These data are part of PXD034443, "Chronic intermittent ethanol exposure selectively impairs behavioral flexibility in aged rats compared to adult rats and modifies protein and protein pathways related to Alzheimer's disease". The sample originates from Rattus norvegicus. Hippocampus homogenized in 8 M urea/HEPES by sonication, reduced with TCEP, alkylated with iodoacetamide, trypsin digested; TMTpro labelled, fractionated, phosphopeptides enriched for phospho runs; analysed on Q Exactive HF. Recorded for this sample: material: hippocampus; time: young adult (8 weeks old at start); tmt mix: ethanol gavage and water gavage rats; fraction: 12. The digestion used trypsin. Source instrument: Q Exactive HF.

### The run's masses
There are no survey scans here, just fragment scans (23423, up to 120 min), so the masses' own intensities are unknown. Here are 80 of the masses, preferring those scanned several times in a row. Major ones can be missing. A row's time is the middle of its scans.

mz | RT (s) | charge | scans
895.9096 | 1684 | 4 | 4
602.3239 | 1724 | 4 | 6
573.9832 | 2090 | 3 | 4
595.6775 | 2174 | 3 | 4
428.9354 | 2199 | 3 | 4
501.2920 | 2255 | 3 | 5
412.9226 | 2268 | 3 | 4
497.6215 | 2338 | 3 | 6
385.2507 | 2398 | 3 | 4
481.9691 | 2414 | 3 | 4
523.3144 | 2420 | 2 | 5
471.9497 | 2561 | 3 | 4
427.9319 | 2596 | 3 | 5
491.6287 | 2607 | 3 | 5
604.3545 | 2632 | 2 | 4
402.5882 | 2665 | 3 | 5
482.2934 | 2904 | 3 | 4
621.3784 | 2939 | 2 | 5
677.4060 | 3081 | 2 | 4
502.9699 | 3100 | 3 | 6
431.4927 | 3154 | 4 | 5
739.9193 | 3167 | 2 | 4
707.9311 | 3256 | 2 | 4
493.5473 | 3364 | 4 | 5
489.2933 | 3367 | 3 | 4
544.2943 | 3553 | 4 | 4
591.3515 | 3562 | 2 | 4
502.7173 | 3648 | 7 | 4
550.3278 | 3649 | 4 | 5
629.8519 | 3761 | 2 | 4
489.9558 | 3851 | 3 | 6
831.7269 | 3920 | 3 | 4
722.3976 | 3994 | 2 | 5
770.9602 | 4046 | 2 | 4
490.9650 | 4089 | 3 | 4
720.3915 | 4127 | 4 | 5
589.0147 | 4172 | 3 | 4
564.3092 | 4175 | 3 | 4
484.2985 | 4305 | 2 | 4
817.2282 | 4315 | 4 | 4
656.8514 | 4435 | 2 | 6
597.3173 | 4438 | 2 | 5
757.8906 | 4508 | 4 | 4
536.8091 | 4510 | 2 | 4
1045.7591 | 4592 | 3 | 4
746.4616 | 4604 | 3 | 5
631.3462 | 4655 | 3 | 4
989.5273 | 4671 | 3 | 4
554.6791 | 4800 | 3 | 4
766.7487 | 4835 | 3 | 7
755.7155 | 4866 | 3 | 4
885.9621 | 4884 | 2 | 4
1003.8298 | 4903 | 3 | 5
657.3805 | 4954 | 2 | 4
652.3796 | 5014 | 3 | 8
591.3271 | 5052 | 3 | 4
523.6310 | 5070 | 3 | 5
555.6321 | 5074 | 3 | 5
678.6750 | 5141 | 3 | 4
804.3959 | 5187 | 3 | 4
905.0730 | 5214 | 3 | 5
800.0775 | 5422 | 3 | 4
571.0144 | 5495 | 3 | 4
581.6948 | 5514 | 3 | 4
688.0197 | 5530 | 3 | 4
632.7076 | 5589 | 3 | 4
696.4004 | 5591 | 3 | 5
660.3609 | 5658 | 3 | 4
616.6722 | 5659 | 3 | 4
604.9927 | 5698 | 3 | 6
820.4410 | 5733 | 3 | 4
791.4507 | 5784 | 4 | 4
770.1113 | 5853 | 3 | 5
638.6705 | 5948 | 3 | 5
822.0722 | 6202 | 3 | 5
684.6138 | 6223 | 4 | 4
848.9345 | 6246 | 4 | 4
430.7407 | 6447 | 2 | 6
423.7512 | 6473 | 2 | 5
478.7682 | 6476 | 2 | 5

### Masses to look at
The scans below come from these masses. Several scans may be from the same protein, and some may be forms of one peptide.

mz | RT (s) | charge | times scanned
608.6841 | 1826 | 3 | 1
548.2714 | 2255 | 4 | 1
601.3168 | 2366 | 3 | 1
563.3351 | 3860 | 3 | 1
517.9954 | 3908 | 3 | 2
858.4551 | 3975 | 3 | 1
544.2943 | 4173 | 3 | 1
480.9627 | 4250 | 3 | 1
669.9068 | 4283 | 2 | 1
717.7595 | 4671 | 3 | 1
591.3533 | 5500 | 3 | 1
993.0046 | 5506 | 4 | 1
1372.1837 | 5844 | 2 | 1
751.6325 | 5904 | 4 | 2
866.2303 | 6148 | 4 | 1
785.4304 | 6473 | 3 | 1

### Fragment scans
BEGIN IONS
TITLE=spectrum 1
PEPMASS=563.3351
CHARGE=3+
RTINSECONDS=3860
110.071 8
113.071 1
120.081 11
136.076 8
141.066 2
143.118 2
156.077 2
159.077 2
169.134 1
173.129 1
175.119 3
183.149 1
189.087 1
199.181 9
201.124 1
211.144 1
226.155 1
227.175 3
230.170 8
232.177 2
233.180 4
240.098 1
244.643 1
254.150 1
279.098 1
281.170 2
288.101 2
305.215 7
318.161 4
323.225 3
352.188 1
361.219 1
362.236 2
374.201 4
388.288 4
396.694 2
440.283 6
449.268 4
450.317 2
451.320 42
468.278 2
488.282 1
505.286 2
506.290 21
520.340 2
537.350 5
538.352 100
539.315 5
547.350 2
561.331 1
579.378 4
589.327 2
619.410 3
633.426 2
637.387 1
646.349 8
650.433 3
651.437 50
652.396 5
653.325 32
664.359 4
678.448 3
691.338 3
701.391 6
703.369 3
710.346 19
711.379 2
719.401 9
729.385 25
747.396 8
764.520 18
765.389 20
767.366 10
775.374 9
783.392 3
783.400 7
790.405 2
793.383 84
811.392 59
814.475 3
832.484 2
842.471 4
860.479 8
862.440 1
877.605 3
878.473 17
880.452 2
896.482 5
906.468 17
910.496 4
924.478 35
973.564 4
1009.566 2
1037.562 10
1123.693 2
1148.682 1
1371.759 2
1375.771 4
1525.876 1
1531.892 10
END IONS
Interpreted peaks: 451.320 (y1 +K(tmtpro)) | 538.352 (y2 +S) | 651.437 (y3 +I) | 764.520 (y4 +L) | 877.605 (y5 +L) | 362.236 (b1 +(tmtpro)-G) | 449.268 (b2 +S) | 506.290 (b3 +G) | 653.325 (b4 +M(ox)) | 710.346 (b5 +G) | 811.392 (b6 +T) | 924.478 (b7 +L) | 1037.562 (b8 +L) | 520.340 (y2-H2O) | 633.426 (y3-H2O) | 488.282 (b3-H2O) | 589.327 (b4-CH4SO) | 646.349 (b5-CH4SO) | 747.396 (b6-CH4SO) | 793.383 (b6-H2O) | 860.479 (b7-CH4SO) | 906.468 (b7-H2O) | 973.564 (b8-CH4SO) | 783.400 (a6) | 896.482 (a7) | 1009.566 (a8) | 141.066 (int(GT-H2O)) | 159.077 (int(GT)) | 173.129 (int(IS-CO)) | 199.181 (int(LL-CO)) | 201.124 (int(IS)) | 227.175 (int(LL)) | 305.215 (tag ion)
ID: (tmtpro)-GSGM(ox)GTLLISK(tmtpro)
Probability correct: 99%
Protein: Tubulin beta-5 chain (Tubb5, P69897) (or a close relative)

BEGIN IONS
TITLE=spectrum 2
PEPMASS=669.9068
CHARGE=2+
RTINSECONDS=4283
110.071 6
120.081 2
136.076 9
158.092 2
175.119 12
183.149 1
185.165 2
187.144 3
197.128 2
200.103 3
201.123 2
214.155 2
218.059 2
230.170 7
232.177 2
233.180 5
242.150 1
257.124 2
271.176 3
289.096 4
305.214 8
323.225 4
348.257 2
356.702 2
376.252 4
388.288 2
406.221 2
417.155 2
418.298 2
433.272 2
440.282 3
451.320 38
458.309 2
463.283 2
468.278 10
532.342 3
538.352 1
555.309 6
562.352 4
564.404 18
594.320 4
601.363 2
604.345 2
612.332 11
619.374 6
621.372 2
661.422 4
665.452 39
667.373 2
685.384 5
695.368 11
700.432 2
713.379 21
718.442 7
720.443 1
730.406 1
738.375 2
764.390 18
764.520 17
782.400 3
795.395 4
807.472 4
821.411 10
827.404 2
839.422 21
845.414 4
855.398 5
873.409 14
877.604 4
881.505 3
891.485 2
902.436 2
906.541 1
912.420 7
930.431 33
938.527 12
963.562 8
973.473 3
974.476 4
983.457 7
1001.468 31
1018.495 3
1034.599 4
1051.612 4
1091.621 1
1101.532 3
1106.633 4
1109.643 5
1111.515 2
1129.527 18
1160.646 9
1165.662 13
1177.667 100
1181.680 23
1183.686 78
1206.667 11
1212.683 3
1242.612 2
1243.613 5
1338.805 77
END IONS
Interpreted peaks: 175.119 (y1 +R) | 458.309 (y4 +GII) | 621.372 (y5 +Y) | 720.443 (y6 +V) | 807.472 (y7 +S) | 906.541 (y8 +V) | 963.562 (y9 +G) | 376.252 (b1 +(tmtpro)-A) | 433.272 (b2 +G) | 532.342 (b3 +V) | 619.374 (b4 +S) | 718.442 (b5 +V) | 881.505 (b6 +Y) | 938.527 (b7 +G) | 1051.612 (b8 +I) | 158.092 (y1-NH3) | 271.176 (y2-NH3) | 604.345 (y5-NH3) | 601.363 (b4-H2O) | 700.432 (b5-H2O) | 348.257 (a1) | 1338.805 (precursor) | 136.076 (Y immonium) | 305.214 (tag ion)
ID: (tmtpro)-AGVSVYGIIR
Probability correct: 90%
Protein: Carboxymethylenebutenolidase homolog (Cmbl, Q7TP52)
Probably co-isolated: (tmtpro)-YSGTC(cam)GAQLVTLK(tmtpro), charge 3, m/z 669.38; its peaks: 451.320 (y1) | 555.309 (b2) | 564.404 (y2) | 612.332 (b3) | 665.452 (y3) | 713.379 (b4) | 764.520 (y4) | 873.409 (b5) | 877.604 (y5) | 930.431 (b6) | 1001.468 (b7) | 1129.527 (b8) | 1242.612 (b9)

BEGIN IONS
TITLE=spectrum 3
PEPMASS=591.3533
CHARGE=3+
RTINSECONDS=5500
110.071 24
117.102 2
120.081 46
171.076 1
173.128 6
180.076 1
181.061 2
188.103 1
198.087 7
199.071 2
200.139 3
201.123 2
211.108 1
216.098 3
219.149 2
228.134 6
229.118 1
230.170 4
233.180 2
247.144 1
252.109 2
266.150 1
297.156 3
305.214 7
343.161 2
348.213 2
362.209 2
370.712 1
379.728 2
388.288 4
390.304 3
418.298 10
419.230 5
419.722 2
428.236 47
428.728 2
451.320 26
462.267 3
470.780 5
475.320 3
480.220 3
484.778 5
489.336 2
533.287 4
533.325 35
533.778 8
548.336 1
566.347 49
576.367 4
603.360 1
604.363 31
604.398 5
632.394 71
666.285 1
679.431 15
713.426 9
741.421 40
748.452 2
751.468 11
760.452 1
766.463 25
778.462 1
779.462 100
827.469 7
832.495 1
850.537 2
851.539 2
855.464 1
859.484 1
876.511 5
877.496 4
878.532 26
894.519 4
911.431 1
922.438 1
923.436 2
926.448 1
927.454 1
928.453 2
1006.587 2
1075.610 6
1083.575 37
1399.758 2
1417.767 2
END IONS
Interpreted peaks: 451.320 (y1 +K(tmtpro)) | 566.347 (y2 +D) | 679.431 (y3 +L) | 766.463 (y4 +S) | 894.519 (y5 +Q) | 418.298 (b1 +(tmtpro)-I) | 533.325 (b2 +D) | 632.394 (b3 +V) | 779.462 (b4 +F) | 878.532 (b5 +V) | 1006.587 (b6 +Q) | 548.336 (y2-H2O) | 748.452 (y4-H2O) | 876.511 (y5-H2O) | 877.496 (y5-NH3) | 1075.610 (b7-H2O) | 390.304 (a1) | 604.398 (a3) | 751.468 (a4) | 850.537 (a5) | 173.128 (int(SL-CO)) | 188.103 (int(QS-CO)) | 198.087 (int(QS-H2O)) | 200.139 (int(VQ-CO)) | 201.123 (int(SL)) | 216.098 (int(QS)) | 219.149 (int(VF-CO)) | 228.134 (int(VQ)) | 229.118 (int(LD)) | 247.144 (int(VF)) | 120.081 (F immonium) | 305.214 (tag ion)
ID: (tmtpro)-IDVFVQSLDK(tmtpro)
Probability correct: 99%
Protein: O-phosphoseryl-tRNA(Sec) selenium transferase (Sepsecs, A6IJH3)

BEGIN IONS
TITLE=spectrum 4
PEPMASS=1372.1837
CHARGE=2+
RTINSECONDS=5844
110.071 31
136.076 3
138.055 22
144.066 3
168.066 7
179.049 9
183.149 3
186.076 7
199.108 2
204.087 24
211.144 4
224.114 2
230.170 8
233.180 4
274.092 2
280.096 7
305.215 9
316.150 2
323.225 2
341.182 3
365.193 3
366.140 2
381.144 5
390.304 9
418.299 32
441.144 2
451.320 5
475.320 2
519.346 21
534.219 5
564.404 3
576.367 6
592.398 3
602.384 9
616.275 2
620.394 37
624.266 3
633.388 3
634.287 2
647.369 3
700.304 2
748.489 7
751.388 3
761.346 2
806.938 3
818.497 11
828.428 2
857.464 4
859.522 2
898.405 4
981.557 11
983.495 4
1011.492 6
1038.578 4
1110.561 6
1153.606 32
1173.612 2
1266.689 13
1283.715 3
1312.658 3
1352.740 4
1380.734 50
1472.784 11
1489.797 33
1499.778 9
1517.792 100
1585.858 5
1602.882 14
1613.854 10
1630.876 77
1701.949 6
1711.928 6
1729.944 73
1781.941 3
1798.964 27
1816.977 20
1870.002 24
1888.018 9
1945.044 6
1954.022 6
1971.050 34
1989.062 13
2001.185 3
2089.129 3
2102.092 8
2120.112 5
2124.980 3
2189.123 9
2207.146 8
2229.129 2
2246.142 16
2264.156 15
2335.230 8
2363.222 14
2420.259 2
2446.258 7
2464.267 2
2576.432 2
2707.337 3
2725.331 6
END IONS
Interpreted peaks: 179.049 (y1 +C(cam)) | 280.096 (y2 +T) | 381.144 (y3 +T) | 624.266 (y6 +SGV) | 418.299 (b1 +(tmtpro)-L) | 519.346 (b2 +T) | 620.394 (b3 +T) | 818.497 (b5 +PT) | 981.557 (b6 +Y) | 1038.578 (b7 +G) | 1153.606 (b8 +D) | 1266.689 (b9 +L) | 1380.734 (b10 +N) | 1517.792 (b11 +H) | 1630.876 (b12 +L) | 1729.944 (b13 +V) | 1816.977 (b14 +S) | 1888.018 (b15 +A) | 1989.062 (b16 +T) | 2120.112 (b17 +M) | 2207.146 (b18 +S) | 2264.156 (b19 +G) | 2363.222 (b20 +V) | 2464.267 (b21 +T) | 602.384 (b3-H2O) | 1499.778 (b11-H2O) | 1613.854 (b12-NH3) | 806.938 (b12-H2O^2) | 1711.928 (b13-H2O) | 1798.964 (b14-H2O) | 1870.002 (b15-H2O) | 1971.050 (b16-H2O) | 2102.092 (b17-H2O) | 2189.123 (b18-H2O) | 2246.142 (b19-H2O) | 1173.612 (b20-NH3^2) | 2446.258 (b21-H2O) | 390.304 (a1) | 592.398 (a3) | 1352.740 (a10) | 1489.797 (a11) | 1602.882 (a12) | 1701.949 (a13) | 2335.230 (a20) | 199.108 (int(TP)) | 365.193 (int(LNH)) | 534.219 (int(PTYGD)) | 110.071 (H immonium) | 136.076 (Y immonium) | 305.215 (tag ion)
ID: (tmtpro)-LTTPTYGDLNHLVSATMSGVTTC(cam)
Probability correct: 99%
Protein: Tubulin beta-5 chain (Tubb5, P69897) (or a close relative)

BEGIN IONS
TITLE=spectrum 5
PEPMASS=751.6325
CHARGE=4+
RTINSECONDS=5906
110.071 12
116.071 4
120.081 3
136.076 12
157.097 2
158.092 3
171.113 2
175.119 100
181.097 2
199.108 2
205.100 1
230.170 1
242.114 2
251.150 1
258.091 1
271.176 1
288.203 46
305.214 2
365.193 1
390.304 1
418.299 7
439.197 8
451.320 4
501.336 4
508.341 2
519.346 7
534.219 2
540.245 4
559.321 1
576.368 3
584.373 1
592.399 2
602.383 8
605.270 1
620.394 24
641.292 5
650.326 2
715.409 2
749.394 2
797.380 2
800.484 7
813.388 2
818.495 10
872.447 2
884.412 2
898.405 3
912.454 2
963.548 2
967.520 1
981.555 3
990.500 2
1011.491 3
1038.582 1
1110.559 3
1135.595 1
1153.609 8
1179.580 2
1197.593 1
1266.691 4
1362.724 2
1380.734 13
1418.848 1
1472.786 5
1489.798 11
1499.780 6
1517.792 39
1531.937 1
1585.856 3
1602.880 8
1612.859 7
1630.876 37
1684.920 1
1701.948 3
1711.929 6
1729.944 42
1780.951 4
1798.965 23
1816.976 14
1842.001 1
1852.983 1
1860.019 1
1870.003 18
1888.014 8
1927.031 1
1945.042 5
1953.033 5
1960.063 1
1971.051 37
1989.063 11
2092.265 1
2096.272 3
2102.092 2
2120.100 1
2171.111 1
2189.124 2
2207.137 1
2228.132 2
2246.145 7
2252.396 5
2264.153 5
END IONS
Compared with scan 4, this peptide measures about 260.15 Da heavier. The peaks in common include scan 4's b12, b13, b14, b15, b16, b17, b18 and b19. Moved by the same mass: scan 4's y1 to 439.197 (y3 here), y2 to 540.245 (y4 here), y3 to 641.292 (y5 here), y6 to 884.412 (y8 here).
Interpreted peaks: 175.119 (y1 +R) | 288.203 (y2 +L) | 439.197 (y3 +C(triox)) | 540.245 (y4 +T) | 641.292 (y5 +T) | 797.380 (y7 +GV) | 884.412 (y8 +S) | 418.299 (b1 +(tmtpro)-L) | 519.346 (b2 +T) | 620.394 (b3 +T) | 818.495 (b5 +PT) | 981.555 (b6 +Y) | 1038.582 (b7 +G) | 1153.609 (b8 +D) | 1266.691 (b9 +L) | 1380.734 (b10 +N) | 1517.792 (b11 +H) | 1630.876 (b12 +L) | 1729.944 (b13 +V) | 1816.976 (b14 +S) | 1888.014 (b15 +A) | 1989.063 (b16 +T) | 2120.100 (b17 +M) | 2207.137 (b18 +S) | 2264.153 (b19 +G) | 158.092 (y1-NH3) | 271.176 (y2-NH3) | 501.336 (b2-H2O) | 602.383 (b3-H2O) | 800.484 (b5-H2O) | 963.548 (b6-H2O) | 1135.595 (b8-H2O) | 1362.724 (b10-H2O) | 1499.780 (b11-H2O) | 1612.859 (b12-H2O) | 1711.929 (b13-H2O) | 1798.965 (b14-H2O) | 1870.003 (b15-H2O) | 1971.051 (b16-H2O) | 2102.092 (b17-H2O) | 2189.124 (b18-H2O) | 2246.145 (b19-H2O) | 390.304 (a1) | 592.399 (a3) | 1489.798 (a11) | 1602.880 (a12) | 1701.948 (a13) | 1860.019 (a15) | 157.097 (int(GV)) | 171.113 (int(TP-CO)) | 181.097 (int(TP-H2O)) | 199.108 (int(TP)) | 251.150 (int(HL)) | 365.193 (int(LNH)) | 534.219 (int(PTYGD)) | 110.071 (H immonium) | 136.076 (Y immonium) | 305.214 (tag ion)
ID: (tmtpro)-LTTPTYGDLNHLVSATMSGVTTC(triox)LR
Probability correct: 90%
Protein: Tubulin beta-5 chain (Tubb5, P69897) (or a close relative)

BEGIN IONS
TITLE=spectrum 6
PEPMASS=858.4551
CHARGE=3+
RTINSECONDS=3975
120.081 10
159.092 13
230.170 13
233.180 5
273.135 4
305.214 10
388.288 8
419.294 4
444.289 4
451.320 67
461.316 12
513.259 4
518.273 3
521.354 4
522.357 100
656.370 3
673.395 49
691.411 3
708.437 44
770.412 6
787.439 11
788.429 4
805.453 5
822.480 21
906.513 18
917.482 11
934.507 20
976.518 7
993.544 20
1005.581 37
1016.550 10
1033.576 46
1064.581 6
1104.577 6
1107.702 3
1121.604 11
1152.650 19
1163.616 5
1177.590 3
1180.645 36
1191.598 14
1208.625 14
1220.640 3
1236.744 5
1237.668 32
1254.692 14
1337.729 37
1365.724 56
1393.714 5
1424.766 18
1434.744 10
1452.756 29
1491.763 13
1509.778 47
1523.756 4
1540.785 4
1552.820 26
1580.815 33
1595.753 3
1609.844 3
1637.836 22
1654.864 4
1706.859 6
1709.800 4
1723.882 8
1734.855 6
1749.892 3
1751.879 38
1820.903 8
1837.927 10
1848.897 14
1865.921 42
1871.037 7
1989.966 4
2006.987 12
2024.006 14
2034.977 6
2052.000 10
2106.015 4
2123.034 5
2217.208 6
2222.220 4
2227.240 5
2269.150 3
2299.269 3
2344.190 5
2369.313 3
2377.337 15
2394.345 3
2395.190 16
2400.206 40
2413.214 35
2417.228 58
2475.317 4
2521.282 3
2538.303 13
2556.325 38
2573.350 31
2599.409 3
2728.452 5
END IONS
Interpreted peaks: 451.320 (y1 +K(tmtpro)) | 522.357 (y2 +A) | 708.437 (y3 +W) | 822.480 (y4 +N) | 993.544 (y6 +GN) | 1064.581 (y7 +A) | 1121.604 (y8 +G) | 1208.625 (y9 +S) | 1393.714 (y11 +GQ) | 1540.785 (y12 +F) | 461.316 (b1 +(tmtpro)-R) | 673.395 (b3 +PD) | 787.439 (b4 +N) | 934.507 (b5 +F) | 1033.576 (b6 +V) | 1180.645 (b7 +F) | 1237.668 (b8 +G) | 1365.724 (b9 +Q) | 1452.756 (b10 +S) | 1509.778 (b11 +G) | 1580.815 (b12 +A) | 1637.836 (b13 +G) | 1751.879 (b14 +N) | 1865.921 (b15 +N) | 2052.000 (b16 +W) | 2123.034 (b17 +A) | 691.411 (y3-NH3) | 805.453 (y4-NH3) | 976.518 (y6-NH3) | 1104.577 (y8-NH3) | 1191.598 (y9-NH3) | 1523.756 (y12-NH3) | 656.370 (b3-NH3) | 770.412 (b4-NH3) | 917.482 (b5-NH3) | 1016.550 (b6-NH3) | 1163.616 (b7-NH3) | 1220.640 (b8-NH3) | 1434.744 (b10-H2O) | 1491.763 (b11-H2O) | 1734.855 (b14-NH3) | 1848.897 (b15-NH3) | 2034.977 (b16-NH3) | 2106.015 (b17-NH3) | 906.513 (a5) | 1005.581 (a6) | 1152.650 (a7) | 1337.729 (a9) | 1424.766 (a10) | 1552.820 (a12) | 1609.844 (a13) | 1723.882 (a14) | 1837.927 (a15) | 2024.006 (a16) | 2573.350 (precursor) | 120.081 (F immonium) | 159.092 (W immonium) | 305.214 (tag ion)
ID: (tmtpro)-RPDNFVFGQSGAGNNWAK(tmtpro)
Probability correct: 99%
Protein: Tubulin beta-5 chain (Tubb5, P69897) (or a close relative)

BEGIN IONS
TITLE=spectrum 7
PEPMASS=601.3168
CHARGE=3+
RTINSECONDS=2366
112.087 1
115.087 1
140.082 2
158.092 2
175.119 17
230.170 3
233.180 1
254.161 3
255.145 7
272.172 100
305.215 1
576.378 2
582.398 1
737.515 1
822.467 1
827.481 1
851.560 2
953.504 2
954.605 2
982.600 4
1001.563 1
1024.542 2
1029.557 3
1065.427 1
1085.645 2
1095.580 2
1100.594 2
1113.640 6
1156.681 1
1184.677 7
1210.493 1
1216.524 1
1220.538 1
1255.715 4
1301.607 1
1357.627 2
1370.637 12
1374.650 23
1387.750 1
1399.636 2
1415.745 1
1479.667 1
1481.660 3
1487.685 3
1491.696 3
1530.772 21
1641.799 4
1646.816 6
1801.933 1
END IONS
Interpreted peaks: 175.119 (y1 +R) | 272.172 (y2 +P) | 1065.427 (y9) | 737.515 (b1 +(tmtpro)-K(tmtpro)) | 851.560 (b2 +N) | 982.600 (b3 +M) | 1113.640 (b4 +M) | 1184.677 (b5 +A) | 1255.715 (b6 +A) | 1415.745 (b7 +C(cam)) | 1530.772 (b8 +D) | 158.092 (y1-NH3) | 254.161 (y2-H2O) | 255.145 (y2-NH3) | 954.605 (a3) | 1085.645 (a4) | 1156.681 (a5) | 1387.750 (a7) | 1801.933 (precursor) | 112.087 (R-NH3 immonium) | 305.215 (tag ion)
ID: (tmtpro)-K(tmtpro)NMMAAC(cam)DPR
Probability correct: 99%
Protein: Tubulin beta-5 chain (Tubb5, P69897) (or a close relative)

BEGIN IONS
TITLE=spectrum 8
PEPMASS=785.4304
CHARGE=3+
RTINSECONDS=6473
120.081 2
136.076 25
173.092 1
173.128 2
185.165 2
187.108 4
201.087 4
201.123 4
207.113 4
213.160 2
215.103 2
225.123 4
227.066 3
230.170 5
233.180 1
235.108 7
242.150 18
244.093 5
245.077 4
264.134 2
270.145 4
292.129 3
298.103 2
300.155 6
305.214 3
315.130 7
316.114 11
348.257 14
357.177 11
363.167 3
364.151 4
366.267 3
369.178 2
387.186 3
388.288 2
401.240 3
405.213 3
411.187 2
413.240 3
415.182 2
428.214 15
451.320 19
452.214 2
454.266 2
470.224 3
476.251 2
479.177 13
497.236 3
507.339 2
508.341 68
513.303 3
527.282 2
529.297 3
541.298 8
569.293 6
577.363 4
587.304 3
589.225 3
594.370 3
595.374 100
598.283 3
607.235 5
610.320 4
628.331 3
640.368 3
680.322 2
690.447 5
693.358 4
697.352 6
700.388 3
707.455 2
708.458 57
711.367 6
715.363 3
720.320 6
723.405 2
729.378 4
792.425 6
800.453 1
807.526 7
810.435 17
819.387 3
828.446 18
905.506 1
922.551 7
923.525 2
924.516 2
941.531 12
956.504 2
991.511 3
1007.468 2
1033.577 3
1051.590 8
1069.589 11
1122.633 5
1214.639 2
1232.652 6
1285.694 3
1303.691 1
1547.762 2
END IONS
Interpreted peaks: 451.320 (y1 +K(tmtpro)) | 508.341 (y2 +G) | 595.374 (y3 +S) | 708.458 (y4 +L) | 807.526 (y5 +V) | 922.551 (y6 +D) | 1051.590 (y7 +E) | 1122.633 (y8 +A) | 1285.694 (y9 +Y) | 242.150 (b2 +IQ) | 357.177 (b3 +D) | 428.214 (b4 +A) | 541.298 (b5 +L) | 628.331 (b6 +S) | 729.378 (b7 +T) | 828.446 (b8 +V) | 941.531 (b9 +L) | 1069.589 (b10 +Q) | 1232.652 (b11 +Y) | 1303.691 (b12 +A) | 1547.762 (b14 +ED) | 577.363 (y3-H2O) | 690.447 (y4-H2O) | 1033.577 (y7-H2O) | 225.123 (b2-NH3) | 411.187 (b4-NH3) | 610.320 (b6-H2O) | 711.367 (b7-H2O) | 810.435 (b8-H2O) | 923.525 (b9-H2O) | 1214.639 (b11-H2O) | 513.303 (a5) | 800.453 (a8) | 173.092 (int(AE-CO)) | 173.128 (int(LS-CO)) | 185.165 (int(VL-CO)) | 187.108 (int(DV-CO)) | 201.087 (int(AE)) | 201.123 (int(LS)) | 207.113 (int(YA-CO)) | 213.160 (int(VL)) | 215.103 (int(DV)) | 227.066 (int(ED-H2O)) | 235.108 (int(YA)) | 244.093 (int(QD)) | 245.077 (int(ED)) | 264.134 (int(QY-CO)) | 292.129 (int(QY)) | 298.103 (int(AED-H2O)) | 300.155 (int(DAL)) | 315.130 (int(QDA)) | 316.114 (int(AED)) | 363.167 (int(QYA)) | 364.151 (int(YAE)) | 387.186 (int(DALS)) | 401.240 (int(LSTV)) | 405.213 (int(LQY)) | 415.182 (int(AEDV)) | 476.251 (int(LQYA)) | 479.177 (int(YAED)) | 136.076 (Y immonium) | 305.214 (tag ion)
ID: IQDALSTVLQYAEDVLSGK(tmtpro)
Probability correct: 99%
Protein: Eukaryotic translation initiation factor 3 subunit F (Eif3f, D4AC36)

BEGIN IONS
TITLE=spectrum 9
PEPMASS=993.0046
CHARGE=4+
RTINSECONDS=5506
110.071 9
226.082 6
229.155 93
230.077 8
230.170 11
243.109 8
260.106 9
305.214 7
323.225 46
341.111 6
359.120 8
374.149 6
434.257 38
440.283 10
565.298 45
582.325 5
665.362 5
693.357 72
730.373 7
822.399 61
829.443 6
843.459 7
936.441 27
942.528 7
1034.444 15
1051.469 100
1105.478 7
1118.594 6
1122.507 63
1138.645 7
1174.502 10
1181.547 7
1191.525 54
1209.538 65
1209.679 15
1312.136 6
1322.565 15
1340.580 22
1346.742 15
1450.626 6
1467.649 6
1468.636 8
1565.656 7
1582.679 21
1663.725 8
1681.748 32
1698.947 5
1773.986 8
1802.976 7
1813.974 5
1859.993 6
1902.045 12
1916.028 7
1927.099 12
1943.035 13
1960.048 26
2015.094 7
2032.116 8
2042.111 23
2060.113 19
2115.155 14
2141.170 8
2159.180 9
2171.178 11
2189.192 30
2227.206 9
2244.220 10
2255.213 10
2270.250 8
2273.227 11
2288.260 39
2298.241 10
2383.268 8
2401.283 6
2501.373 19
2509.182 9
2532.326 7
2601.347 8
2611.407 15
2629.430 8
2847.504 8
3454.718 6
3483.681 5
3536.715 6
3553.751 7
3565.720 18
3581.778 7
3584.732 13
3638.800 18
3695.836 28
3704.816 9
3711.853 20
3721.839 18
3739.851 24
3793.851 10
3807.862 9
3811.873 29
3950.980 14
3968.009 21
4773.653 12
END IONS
Interpreted peaks: -
ID: unassigned

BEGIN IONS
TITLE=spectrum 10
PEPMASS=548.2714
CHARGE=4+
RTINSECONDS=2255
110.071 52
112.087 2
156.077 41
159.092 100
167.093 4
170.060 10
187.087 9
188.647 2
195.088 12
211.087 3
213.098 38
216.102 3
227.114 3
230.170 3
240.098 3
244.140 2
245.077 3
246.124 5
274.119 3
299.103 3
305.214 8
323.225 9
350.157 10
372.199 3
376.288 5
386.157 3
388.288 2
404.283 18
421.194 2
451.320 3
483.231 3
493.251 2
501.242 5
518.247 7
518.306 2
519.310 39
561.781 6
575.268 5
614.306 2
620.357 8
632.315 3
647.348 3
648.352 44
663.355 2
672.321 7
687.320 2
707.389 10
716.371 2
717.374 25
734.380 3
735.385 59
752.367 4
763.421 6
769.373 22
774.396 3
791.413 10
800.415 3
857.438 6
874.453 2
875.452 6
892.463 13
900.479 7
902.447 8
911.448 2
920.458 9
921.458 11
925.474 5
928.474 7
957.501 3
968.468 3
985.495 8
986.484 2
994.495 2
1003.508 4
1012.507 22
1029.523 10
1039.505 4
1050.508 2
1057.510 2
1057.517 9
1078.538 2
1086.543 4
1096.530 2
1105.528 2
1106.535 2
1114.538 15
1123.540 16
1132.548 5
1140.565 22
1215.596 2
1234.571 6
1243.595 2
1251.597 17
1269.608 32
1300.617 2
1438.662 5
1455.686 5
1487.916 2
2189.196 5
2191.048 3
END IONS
Interpreted peaks: 156.077 (y1 +H) | 213.098 (y2 +G) | 350.157 (y3 +H) | 421.194 (y4 +A) | 518.247 (y5 +P) | 575.268 (y6 +G) | 672.321 (y7 +P) | 769.373 (y8 +P) | 925.474 (y9 +R) | 1012.507 (y10 +S) | 1140.565 (y11 +Q) | 1269.608 (y12 +E) | 1455.686 (y13 +W) | 404.283 (b1 +(tmtpro)-V) | 519.310 (b2 +D) | 648.352 (b3 +E) | 735.385 (b4 +S) | 921.458 (b5 +W) | 1050.508 (b6 +E) | 195.088 (y2-H2O) | 994.495 (y10-H2O) | 1123.540 (y11-NH3) | 561.781 (y11-H2O^2) | 1251.597 (y12-H2O) | 1438.662 (y13-NH3) | 717.374 (b4-H2O) | 376.288 (a1) | 620.357 (a3) | 707.389 (a4) | 244.140 (int(SR)) | 245.077 (int(DE)) | 246.124 (int(SW-CO)) | 274.119 (int(SW)) | 372.199 (int(QSR)) | 501.242 (int(EQSR)) | 110.071 (H immonium) | 112.087 (R-NH3 immonium) | 159.092 (W immonium) | 305.214 (tag ion)
ID: (tmtpro)-VDESWEQSRPPGPAHGH
Probability correct: 99%
Protein: RIMS-binding protein 2 (Rimbp2, Q9JIR1)

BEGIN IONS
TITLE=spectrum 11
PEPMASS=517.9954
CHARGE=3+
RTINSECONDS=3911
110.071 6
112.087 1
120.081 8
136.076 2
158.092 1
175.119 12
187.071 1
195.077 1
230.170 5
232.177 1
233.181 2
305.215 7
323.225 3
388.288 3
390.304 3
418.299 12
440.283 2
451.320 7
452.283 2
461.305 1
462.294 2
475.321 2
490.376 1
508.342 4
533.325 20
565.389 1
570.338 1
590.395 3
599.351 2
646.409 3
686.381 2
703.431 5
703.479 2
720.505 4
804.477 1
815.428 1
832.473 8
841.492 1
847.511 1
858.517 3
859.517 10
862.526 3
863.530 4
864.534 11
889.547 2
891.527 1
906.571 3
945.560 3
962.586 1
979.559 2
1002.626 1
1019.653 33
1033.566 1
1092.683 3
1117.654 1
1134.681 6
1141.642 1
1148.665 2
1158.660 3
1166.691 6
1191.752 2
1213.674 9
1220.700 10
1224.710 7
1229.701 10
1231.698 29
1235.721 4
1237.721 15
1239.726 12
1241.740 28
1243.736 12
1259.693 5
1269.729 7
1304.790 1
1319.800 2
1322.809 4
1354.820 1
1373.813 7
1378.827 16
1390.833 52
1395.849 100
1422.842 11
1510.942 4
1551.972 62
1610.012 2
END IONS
Interpreted peaks: 175.119 (y1 +R) | 720.505 (y3 +LK(tmtpro)) | 906.571 (y5 +GE) | 1019.653 (y6 +L) | 1134.681 (y7 +D) | 418.299 (b1 +(tmtpro)-L) | 533.325 (b2 +D) | 646.409 (b3 +L) | 703.431 (b4 +G) | 832.473 (b5 +E) | 945.560 (b6 +L) | 158.092 (y1-NH3) | 590.395 (y2-NH3) | 703.479 (y3-NH3) | 889.547 (y5-NH3) | 1002.626 (y6-NH3) | 1117.654 (y7-NH3) | 390.304 (a1) | 804.477 (a5) | 1551.972 (precursor) | 112.087 (R-NH3 immonium) | 305.215 (tag ion)
ID: (tmtpro)-LDLGELK(tmtpro)R
Probability correct: 99%
Protein: Leucine-rich repeat-containing protein 4B (Lrrc4b, P0CC10)

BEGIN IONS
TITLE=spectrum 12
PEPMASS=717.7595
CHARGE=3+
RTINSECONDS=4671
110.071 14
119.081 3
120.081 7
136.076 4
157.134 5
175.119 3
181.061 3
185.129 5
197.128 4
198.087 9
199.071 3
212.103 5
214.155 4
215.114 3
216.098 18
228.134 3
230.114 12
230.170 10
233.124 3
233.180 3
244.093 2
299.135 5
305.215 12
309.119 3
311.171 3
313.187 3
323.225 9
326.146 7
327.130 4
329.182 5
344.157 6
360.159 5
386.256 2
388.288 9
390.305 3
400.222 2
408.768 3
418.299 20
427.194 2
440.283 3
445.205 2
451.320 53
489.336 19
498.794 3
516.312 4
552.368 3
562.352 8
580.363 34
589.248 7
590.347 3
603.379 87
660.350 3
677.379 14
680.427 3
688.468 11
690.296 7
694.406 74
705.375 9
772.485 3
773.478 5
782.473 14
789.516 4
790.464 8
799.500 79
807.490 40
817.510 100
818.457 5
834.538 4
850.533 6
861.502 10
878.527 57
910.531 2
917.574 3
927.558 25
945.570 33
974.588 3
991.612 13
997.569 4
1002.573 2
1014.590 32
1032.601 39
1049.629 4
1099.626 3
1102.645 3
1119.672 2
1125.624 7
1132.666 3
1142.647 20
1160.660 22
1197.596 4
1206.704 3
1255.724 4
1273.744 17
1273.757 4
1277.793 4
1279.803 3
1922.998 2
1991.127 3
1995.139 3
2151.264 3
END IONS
Interpreted peaks: 451.320 (y1 +K(tmtpro)) | 580.363 (y2 +E) | 694.406 (y3 +N) | 807.490 (y4 +L) | 878.527 (y5 +A) | 991.612 (y6 +I) | 1119.672 (y7 +Q) | 1206.704 (y8 +S) | 418.299 (b1 +(tmtpro)-L) | 489.336 (b2 +A) | 603.379 (b3 +N) | 817.510 (b5 +LT) | 945.570 (b6 +Q) | 1032.601 (b7 +S) | 1160.660 (b8 +Q) | 1273.744 (b9 +I) | 562.352 (y2-H2O) | 677.379 (y3-NH3) | 790.464 (y4-NH3) | 861.502 (y5-NH3) | 974.588 (y6-NH3) | 1102.645 (y7-NH3) | 799.500 (b5-H2O) | 927.558 (b6-H2O) | 1014.590 (b7-H2O) | 1142.647 (b8-H2O) | 1255.724 (b9-H2O) | 390.305 (a1) | 789.516 (a5) | 917.574 (a6) | 1132.666 (a8) | 2151.264 (precursor) | 157.134 (int(IA-CO)) | 185.129 (int(IA)) | 198.087 (int(QS-H2O)) | 212.103 (int(TQ-H2O)) | 216.098 (int(QS)) | 228.134 (int(NL)) | 230.114 (int(TQ)) | 244.093 (int(NE)) | 311.171 (int(NLT-H2O)) | 313.187 (int(QIA)) | 326.146 (int(QSQ-H2O)) | 329.182 (int(NLT)) | 344.157 (int(QSQ)) | 400.222 (int(ANLT)) | 445.205 (int(TQSQ)) | 305.215 (tag ion)
ID: (tmtpro)-LANLTQSQIALNEK(tmtpro)
Probability correct: 99%
Protein: Eukaryotic translation initiation factor 3 subunit F (Eif3f, D4AC36)

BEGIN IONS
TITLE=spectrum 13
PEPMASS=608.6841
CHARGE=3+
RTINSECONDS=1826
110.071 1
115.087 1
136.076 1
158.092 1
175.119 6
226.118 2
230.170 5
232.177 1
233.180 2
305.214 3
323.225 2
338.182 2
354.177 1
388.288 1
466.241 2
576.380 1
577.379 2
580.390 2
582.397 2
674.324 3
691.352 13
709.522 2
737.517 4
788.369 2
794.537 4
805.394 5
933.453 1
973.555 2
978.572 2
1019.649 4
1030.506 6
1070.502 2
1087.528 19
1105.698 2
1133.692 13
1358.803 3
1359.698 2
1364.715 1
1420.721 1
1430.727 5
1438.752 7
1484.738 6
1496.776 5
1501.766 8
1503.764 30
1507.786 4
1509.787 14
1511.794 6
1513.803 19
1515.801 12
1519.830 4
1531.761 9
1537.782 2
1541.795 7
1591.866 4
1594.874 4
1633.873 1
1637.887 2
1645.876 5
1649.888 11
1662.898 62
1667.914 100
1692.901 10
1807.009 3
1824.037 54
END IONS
Interpreted peaks: 175.119 (y1 +R) | 338.182 (y2 +Y) | 466.241 (y3 +Q) | 691.352 (y5 +PQ) | 805.394 (y6 +N) | 933.453 (y7 +Q) | 1030.506 (y8 +P) | 1087.528 (y9 +G) | 737.517 (b1 +(tmtpro)-K(tmtpro)) | 794.537 (b2 +G) | 1019.649 (b4 +PQ) | 1133.692 (b5 +N) | 1358.803 (b7 +PQ) | 158.092 (y1-NH3) | 674.324 (y5-NH3) | 788.369 (y6-NH3) | 1070.502 (y9-NH3) | 709.522 (a1) | 1105.698 (a5) | 1824.037 (precursor) | 136.076 (Y immonium) | 305.214 (tag ion)
ID: (tmtpro)-K(tmtpro)GPQNPQQYR
Probability correct: 99%
Protein: Transmembrane protein 94 (Tmem94, A0A8I6AA40)

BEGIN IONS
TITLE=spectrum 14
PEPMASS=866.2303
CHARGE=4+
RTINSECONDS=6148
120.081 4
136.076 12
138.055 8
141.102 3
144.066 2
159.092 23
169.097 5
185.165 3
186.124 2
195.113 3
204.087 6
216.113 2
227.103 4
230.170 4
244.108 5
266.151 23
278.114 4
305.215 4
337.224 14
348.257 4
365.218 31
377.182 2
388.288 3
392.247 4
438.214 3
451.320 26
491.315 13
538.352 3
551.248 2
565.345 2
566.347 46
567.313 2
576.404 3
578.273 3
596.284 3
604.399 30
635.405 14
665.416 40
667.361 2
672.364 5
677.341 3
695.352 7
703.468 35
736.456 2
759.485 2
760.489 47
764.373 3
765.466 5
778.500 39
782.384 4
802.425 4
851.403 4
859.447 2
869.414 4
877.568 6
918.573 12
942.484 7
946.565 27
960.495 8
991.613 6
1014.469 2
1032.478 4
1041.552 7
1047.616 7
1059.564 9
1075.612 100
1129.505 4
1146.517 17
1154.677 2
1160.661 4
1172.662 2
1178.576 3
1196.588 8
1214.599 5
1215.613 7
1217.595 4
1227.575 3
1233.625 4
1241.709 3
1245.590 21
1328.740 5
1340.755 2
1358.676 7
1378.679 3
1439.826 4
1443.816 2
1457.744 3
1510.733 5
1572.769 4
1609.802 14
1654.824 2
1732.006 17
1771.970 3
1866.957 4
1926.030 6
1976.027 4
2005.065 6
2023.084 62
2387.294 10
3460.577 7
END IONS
Interpreted peaks: 451.320 (y1 +K(tmtpro)) | 566.347 (y2 +D) | 665.416 (y3 +V) | 778.500 (y4 +L) | 877.568 (y5 +V) | 991.613 (y6 +N) | 1154.677 (y7 +Y) | 1241.709 (y8 +S) | 1328.740 (y9 +S) | 1771.970 (y13) | 1926.030 (y15 +PG) | 2023.084 (y16 +P) | 2387.294 (y20) | 392.247 (b1 +(tmtpro)-S) | 491.315 (b2 +V) | 604.399 (b3 +I) | 703.468 (b4 +V) | 760.489 (b5 +G) | 946.565 (b6 +W) | 1075.612 (b7 +E) | 1172.662 (b8 +P) | 1340.755 (b10 +PA) | 1439.826 (b11 +V) | 2005.065 (y16-H2O) | 576.404 (a3) | 918.573 (a6) | 1047.616 (a7) | 141.102 (int(PA-CO)) | 169.097 (int(PA)) | 195.113 (int(PP)) | 216.113 (int(GW-CO)) | 227.103 (int(EP)) | 244.108 (int(GW)) | 266.151 (int(PPA)) | 278.114 (int(YN)) | 365.218 (int(PPAV)) | 377.182 (int(YNV)) | 438.214 (int(PPGW)) | 596.284 (int(PPGWGT)) | 136.076 (Y immonium) | 159.092 (W immonium) | 305.215 (tag ion)
ID: (tmtpro)-SVIVGWEPPAVPPGWGTVSSYNVLVDK(tmtpro)
Probability correct: 99%
Protein: RIMS-binding protein 2 (Rimbp2, Q9JIR1)

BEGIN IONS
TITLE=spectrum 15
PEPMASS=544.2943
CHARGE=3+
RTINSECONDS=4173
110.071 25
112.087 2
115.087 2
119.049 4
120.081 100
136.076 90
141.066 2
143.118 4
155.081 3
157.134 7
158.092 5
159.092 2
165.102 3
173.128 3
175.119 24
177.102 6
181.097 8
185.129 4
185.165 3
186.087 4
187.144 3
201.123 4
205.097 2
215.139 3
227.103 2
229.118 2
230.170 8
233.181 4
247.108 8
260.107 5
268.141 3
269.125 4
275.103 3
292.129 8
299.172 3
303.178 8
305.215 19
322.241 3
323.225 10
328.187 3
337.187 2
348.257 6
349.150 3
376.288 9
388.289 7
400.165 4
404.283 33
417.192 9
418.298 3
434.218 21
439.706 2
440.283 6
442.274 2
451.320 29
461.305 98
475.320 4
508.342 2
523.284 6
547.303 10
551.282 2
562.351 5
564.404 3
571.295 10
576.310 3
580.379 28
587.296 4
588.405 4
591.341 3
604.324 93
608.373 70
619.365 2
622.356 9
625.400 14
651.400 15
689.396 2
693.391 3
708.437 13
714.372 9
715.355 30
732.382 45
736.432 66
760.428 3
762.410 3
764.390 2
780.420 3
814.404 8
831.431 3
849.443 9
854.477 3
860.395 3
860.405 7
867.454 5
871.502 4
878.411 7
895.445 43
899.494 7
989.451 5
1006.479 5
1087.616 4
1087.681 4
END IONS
Interpreted peaks: 175.119 (y1 +R) | 303.178 (y2 +Q) | 434.218 (y3 +M) | 547.303 (y4 +I) | 604.324 (y5 +G) | 732.382 (y6 +Q) | 895.445 (y7 +Y) | 404.283 (b1 +(tmtpro)-V) | 461.305 (b2 +G) | 608.373 (b3 +F) | 736.432 (b4 +Q) | 899.494 (b5 +Y) | 158.092 (y1-NH3) | 417.192 (y3-NH3) | 587.296 (y5-NH3) | 715.355 (y6-NH3) | 1006.479 (y8-NH3) | 376.288 (a1) | 580.379 (a3) | 708.437 (a4) | 871.502 (a5) | 177.102 (int(GF-CO)) | 186.087 (int(QG)) | 205.097 (int(GF)) | 260.107 (int(MQ)) | 292.129 (int(QY)) | 299.172 (int(QGI)) | 349.150 (int(YQG)) | 112.087 (R-NH3 immonium) | 120.081 (F immonium) | 136.076 (Y immonium) | 305.215 (tag ion)
ID: (tmtpro)-VGFQYQGIMQR
Probability correct: 99%
Protein: YLP motif-containing protein 1 (Ylpm1, A0A0G2JYQ3)

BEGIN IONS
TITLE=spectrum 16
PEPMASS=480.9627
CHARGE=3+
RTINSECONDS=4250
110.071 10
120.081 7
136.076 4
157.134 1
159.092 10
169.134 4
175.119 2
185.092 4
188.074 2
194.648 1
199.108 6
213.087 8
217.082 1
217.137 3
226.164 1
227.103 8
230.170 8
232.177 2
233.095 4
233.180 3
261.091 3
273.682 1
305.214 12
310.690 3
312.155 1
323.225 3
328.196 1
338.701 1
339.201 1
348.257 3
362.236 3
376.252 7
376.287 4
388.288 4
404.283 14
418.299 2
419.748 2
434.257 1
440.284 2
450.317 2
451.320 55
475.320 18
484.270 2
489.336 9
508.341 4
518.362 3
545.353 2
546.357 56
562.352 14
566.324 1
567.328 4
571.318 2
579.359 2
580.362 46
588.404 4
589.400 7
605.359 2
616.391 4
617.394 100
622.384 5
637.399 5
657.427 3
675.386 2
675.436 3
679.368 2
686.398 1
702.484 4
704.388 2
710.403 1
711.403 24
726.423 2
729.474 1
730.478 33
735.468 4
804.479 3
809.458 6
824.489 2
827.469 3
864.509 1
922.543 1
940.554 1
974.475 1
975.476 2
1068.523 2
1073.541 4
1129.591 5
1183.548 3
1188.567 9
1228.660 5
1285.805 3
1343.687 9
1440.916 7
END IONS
Interpreted peaks: 451.320 (y1 +K(tmtpro)) | 226.164 (y1^2) | 580.362 (y2 +E) | 711.403 (y3 +M) | 824.489 (y4 +L) | 404.283 (b1 +(tmtpro)-V) | 475.320 (b2 +A) | 546.357 (b3 +A) | 617.394 (b4 +A) | 730.478 (b5 +L) | 562.352 (y2-H2O) | 376.287 (a1) | 518.362 (a3) | 589.400 (a4) | 702.484 (a5) | 233.095 (int(ME-CO)) | 261.091 (int(ME)) | 305.214 (tag ion)
ID: (tmtpro)-VAAALMEK(tmtpro)
Probability correct: 99%
Protein: Disco-interacting protein 2 homolog A (Dip2a, F1LZ43)

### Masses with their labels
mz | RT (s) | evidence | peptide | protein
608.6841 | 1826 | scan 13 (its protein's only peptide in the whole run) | (tmtpro)-K(tmtpro)GPQNPQQYR | Tmem94 (rests on one peptide)
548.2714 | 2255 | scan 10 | (tmtpro)-VDESWEQSRPPGPAHGH | Rimbp2
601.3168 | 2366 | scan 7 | (tmtpro)-K(tmtpro)NMMAAC(cam)DPR | Tubb5 (or a close relative)
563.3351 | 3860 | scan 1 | (tmtpro)-GSGM(ox)GTLLISK(tmtpro) | Tubb5 (or a close relative)
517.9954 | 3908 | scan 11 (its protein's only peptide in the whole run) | (tmtpro)-LDLGELK(tmtpro)R | Lrrc4b (rests on one peptide)
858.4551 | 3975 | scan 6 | (tmtpro)-RPDNFVFGQSGAGNNWAK(tmtpro) | Tubb5 (or a close relative)
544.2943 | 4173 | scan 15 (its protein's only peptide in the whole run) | (tmtpro)-VGFQYQGIMQR | Ylpm1 (rests on one peptide)
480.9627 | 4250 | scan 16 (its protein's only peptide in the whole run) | (tmtpro)-VAAALMEK(tmtpro) | Dip2a (rests on one peptide)
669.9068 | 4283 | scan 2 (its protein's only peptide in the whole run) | (tmtpro)-AGVSVYGIIR | Cmbl (rests on one peptide)
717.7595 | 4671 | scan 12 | (tmtpro)-LANLTQSQIALNEK(tmtpro) | Eif3f
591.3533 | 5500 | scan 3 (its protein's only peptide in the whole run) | (tmtpro)-IDVFVQSLDK(tmtpro) | Sepsecs (rests on one peptide)
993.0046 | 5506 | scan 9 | unlabelled | -
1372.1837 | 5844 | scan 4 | (tmtpro)-LTTPTYGDLNHLVSATMSGVTTC(cam) | Tubb5 (or a close relative)
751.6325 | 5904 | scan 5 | (tmtpro)-LTTPTYGDLNHLVSATMSGVTTC(triox)LR | Tubb5 (or a close relative)
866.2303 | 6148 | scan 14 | (tmtpro)-SVIVGWEPPAVPPGWGTVSSYNVLVDK(tmtpro) | Rimbp2
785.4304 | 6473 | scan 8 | IQDALSTVLQYAEDVLSGK(tmtpro) | Eif3f

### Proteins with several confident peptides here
- Scans 1, 4, 5, 6 and 7: 5 peptides of Tubulin beta-5 chain (Tubb5, P69897). These scans cover residues 86-103, 144-154, 217-241 and 297-306 of its 444 residues. Each could also come from a close relative.
- Scans 8 and 12: 2 peptides of Eukaryotic translation initiation factor 3 subunit F (Eif3f, D4AC36). These scans cover residues 283-301 and 344-357 of its 361 residues.
- Scans 10 and 14: 2 peptides of RIMS-binding protein 2 (Rimbp2, Q9JIR1). These scans cover residues 309-335 and 614-630 of its 1049 residues.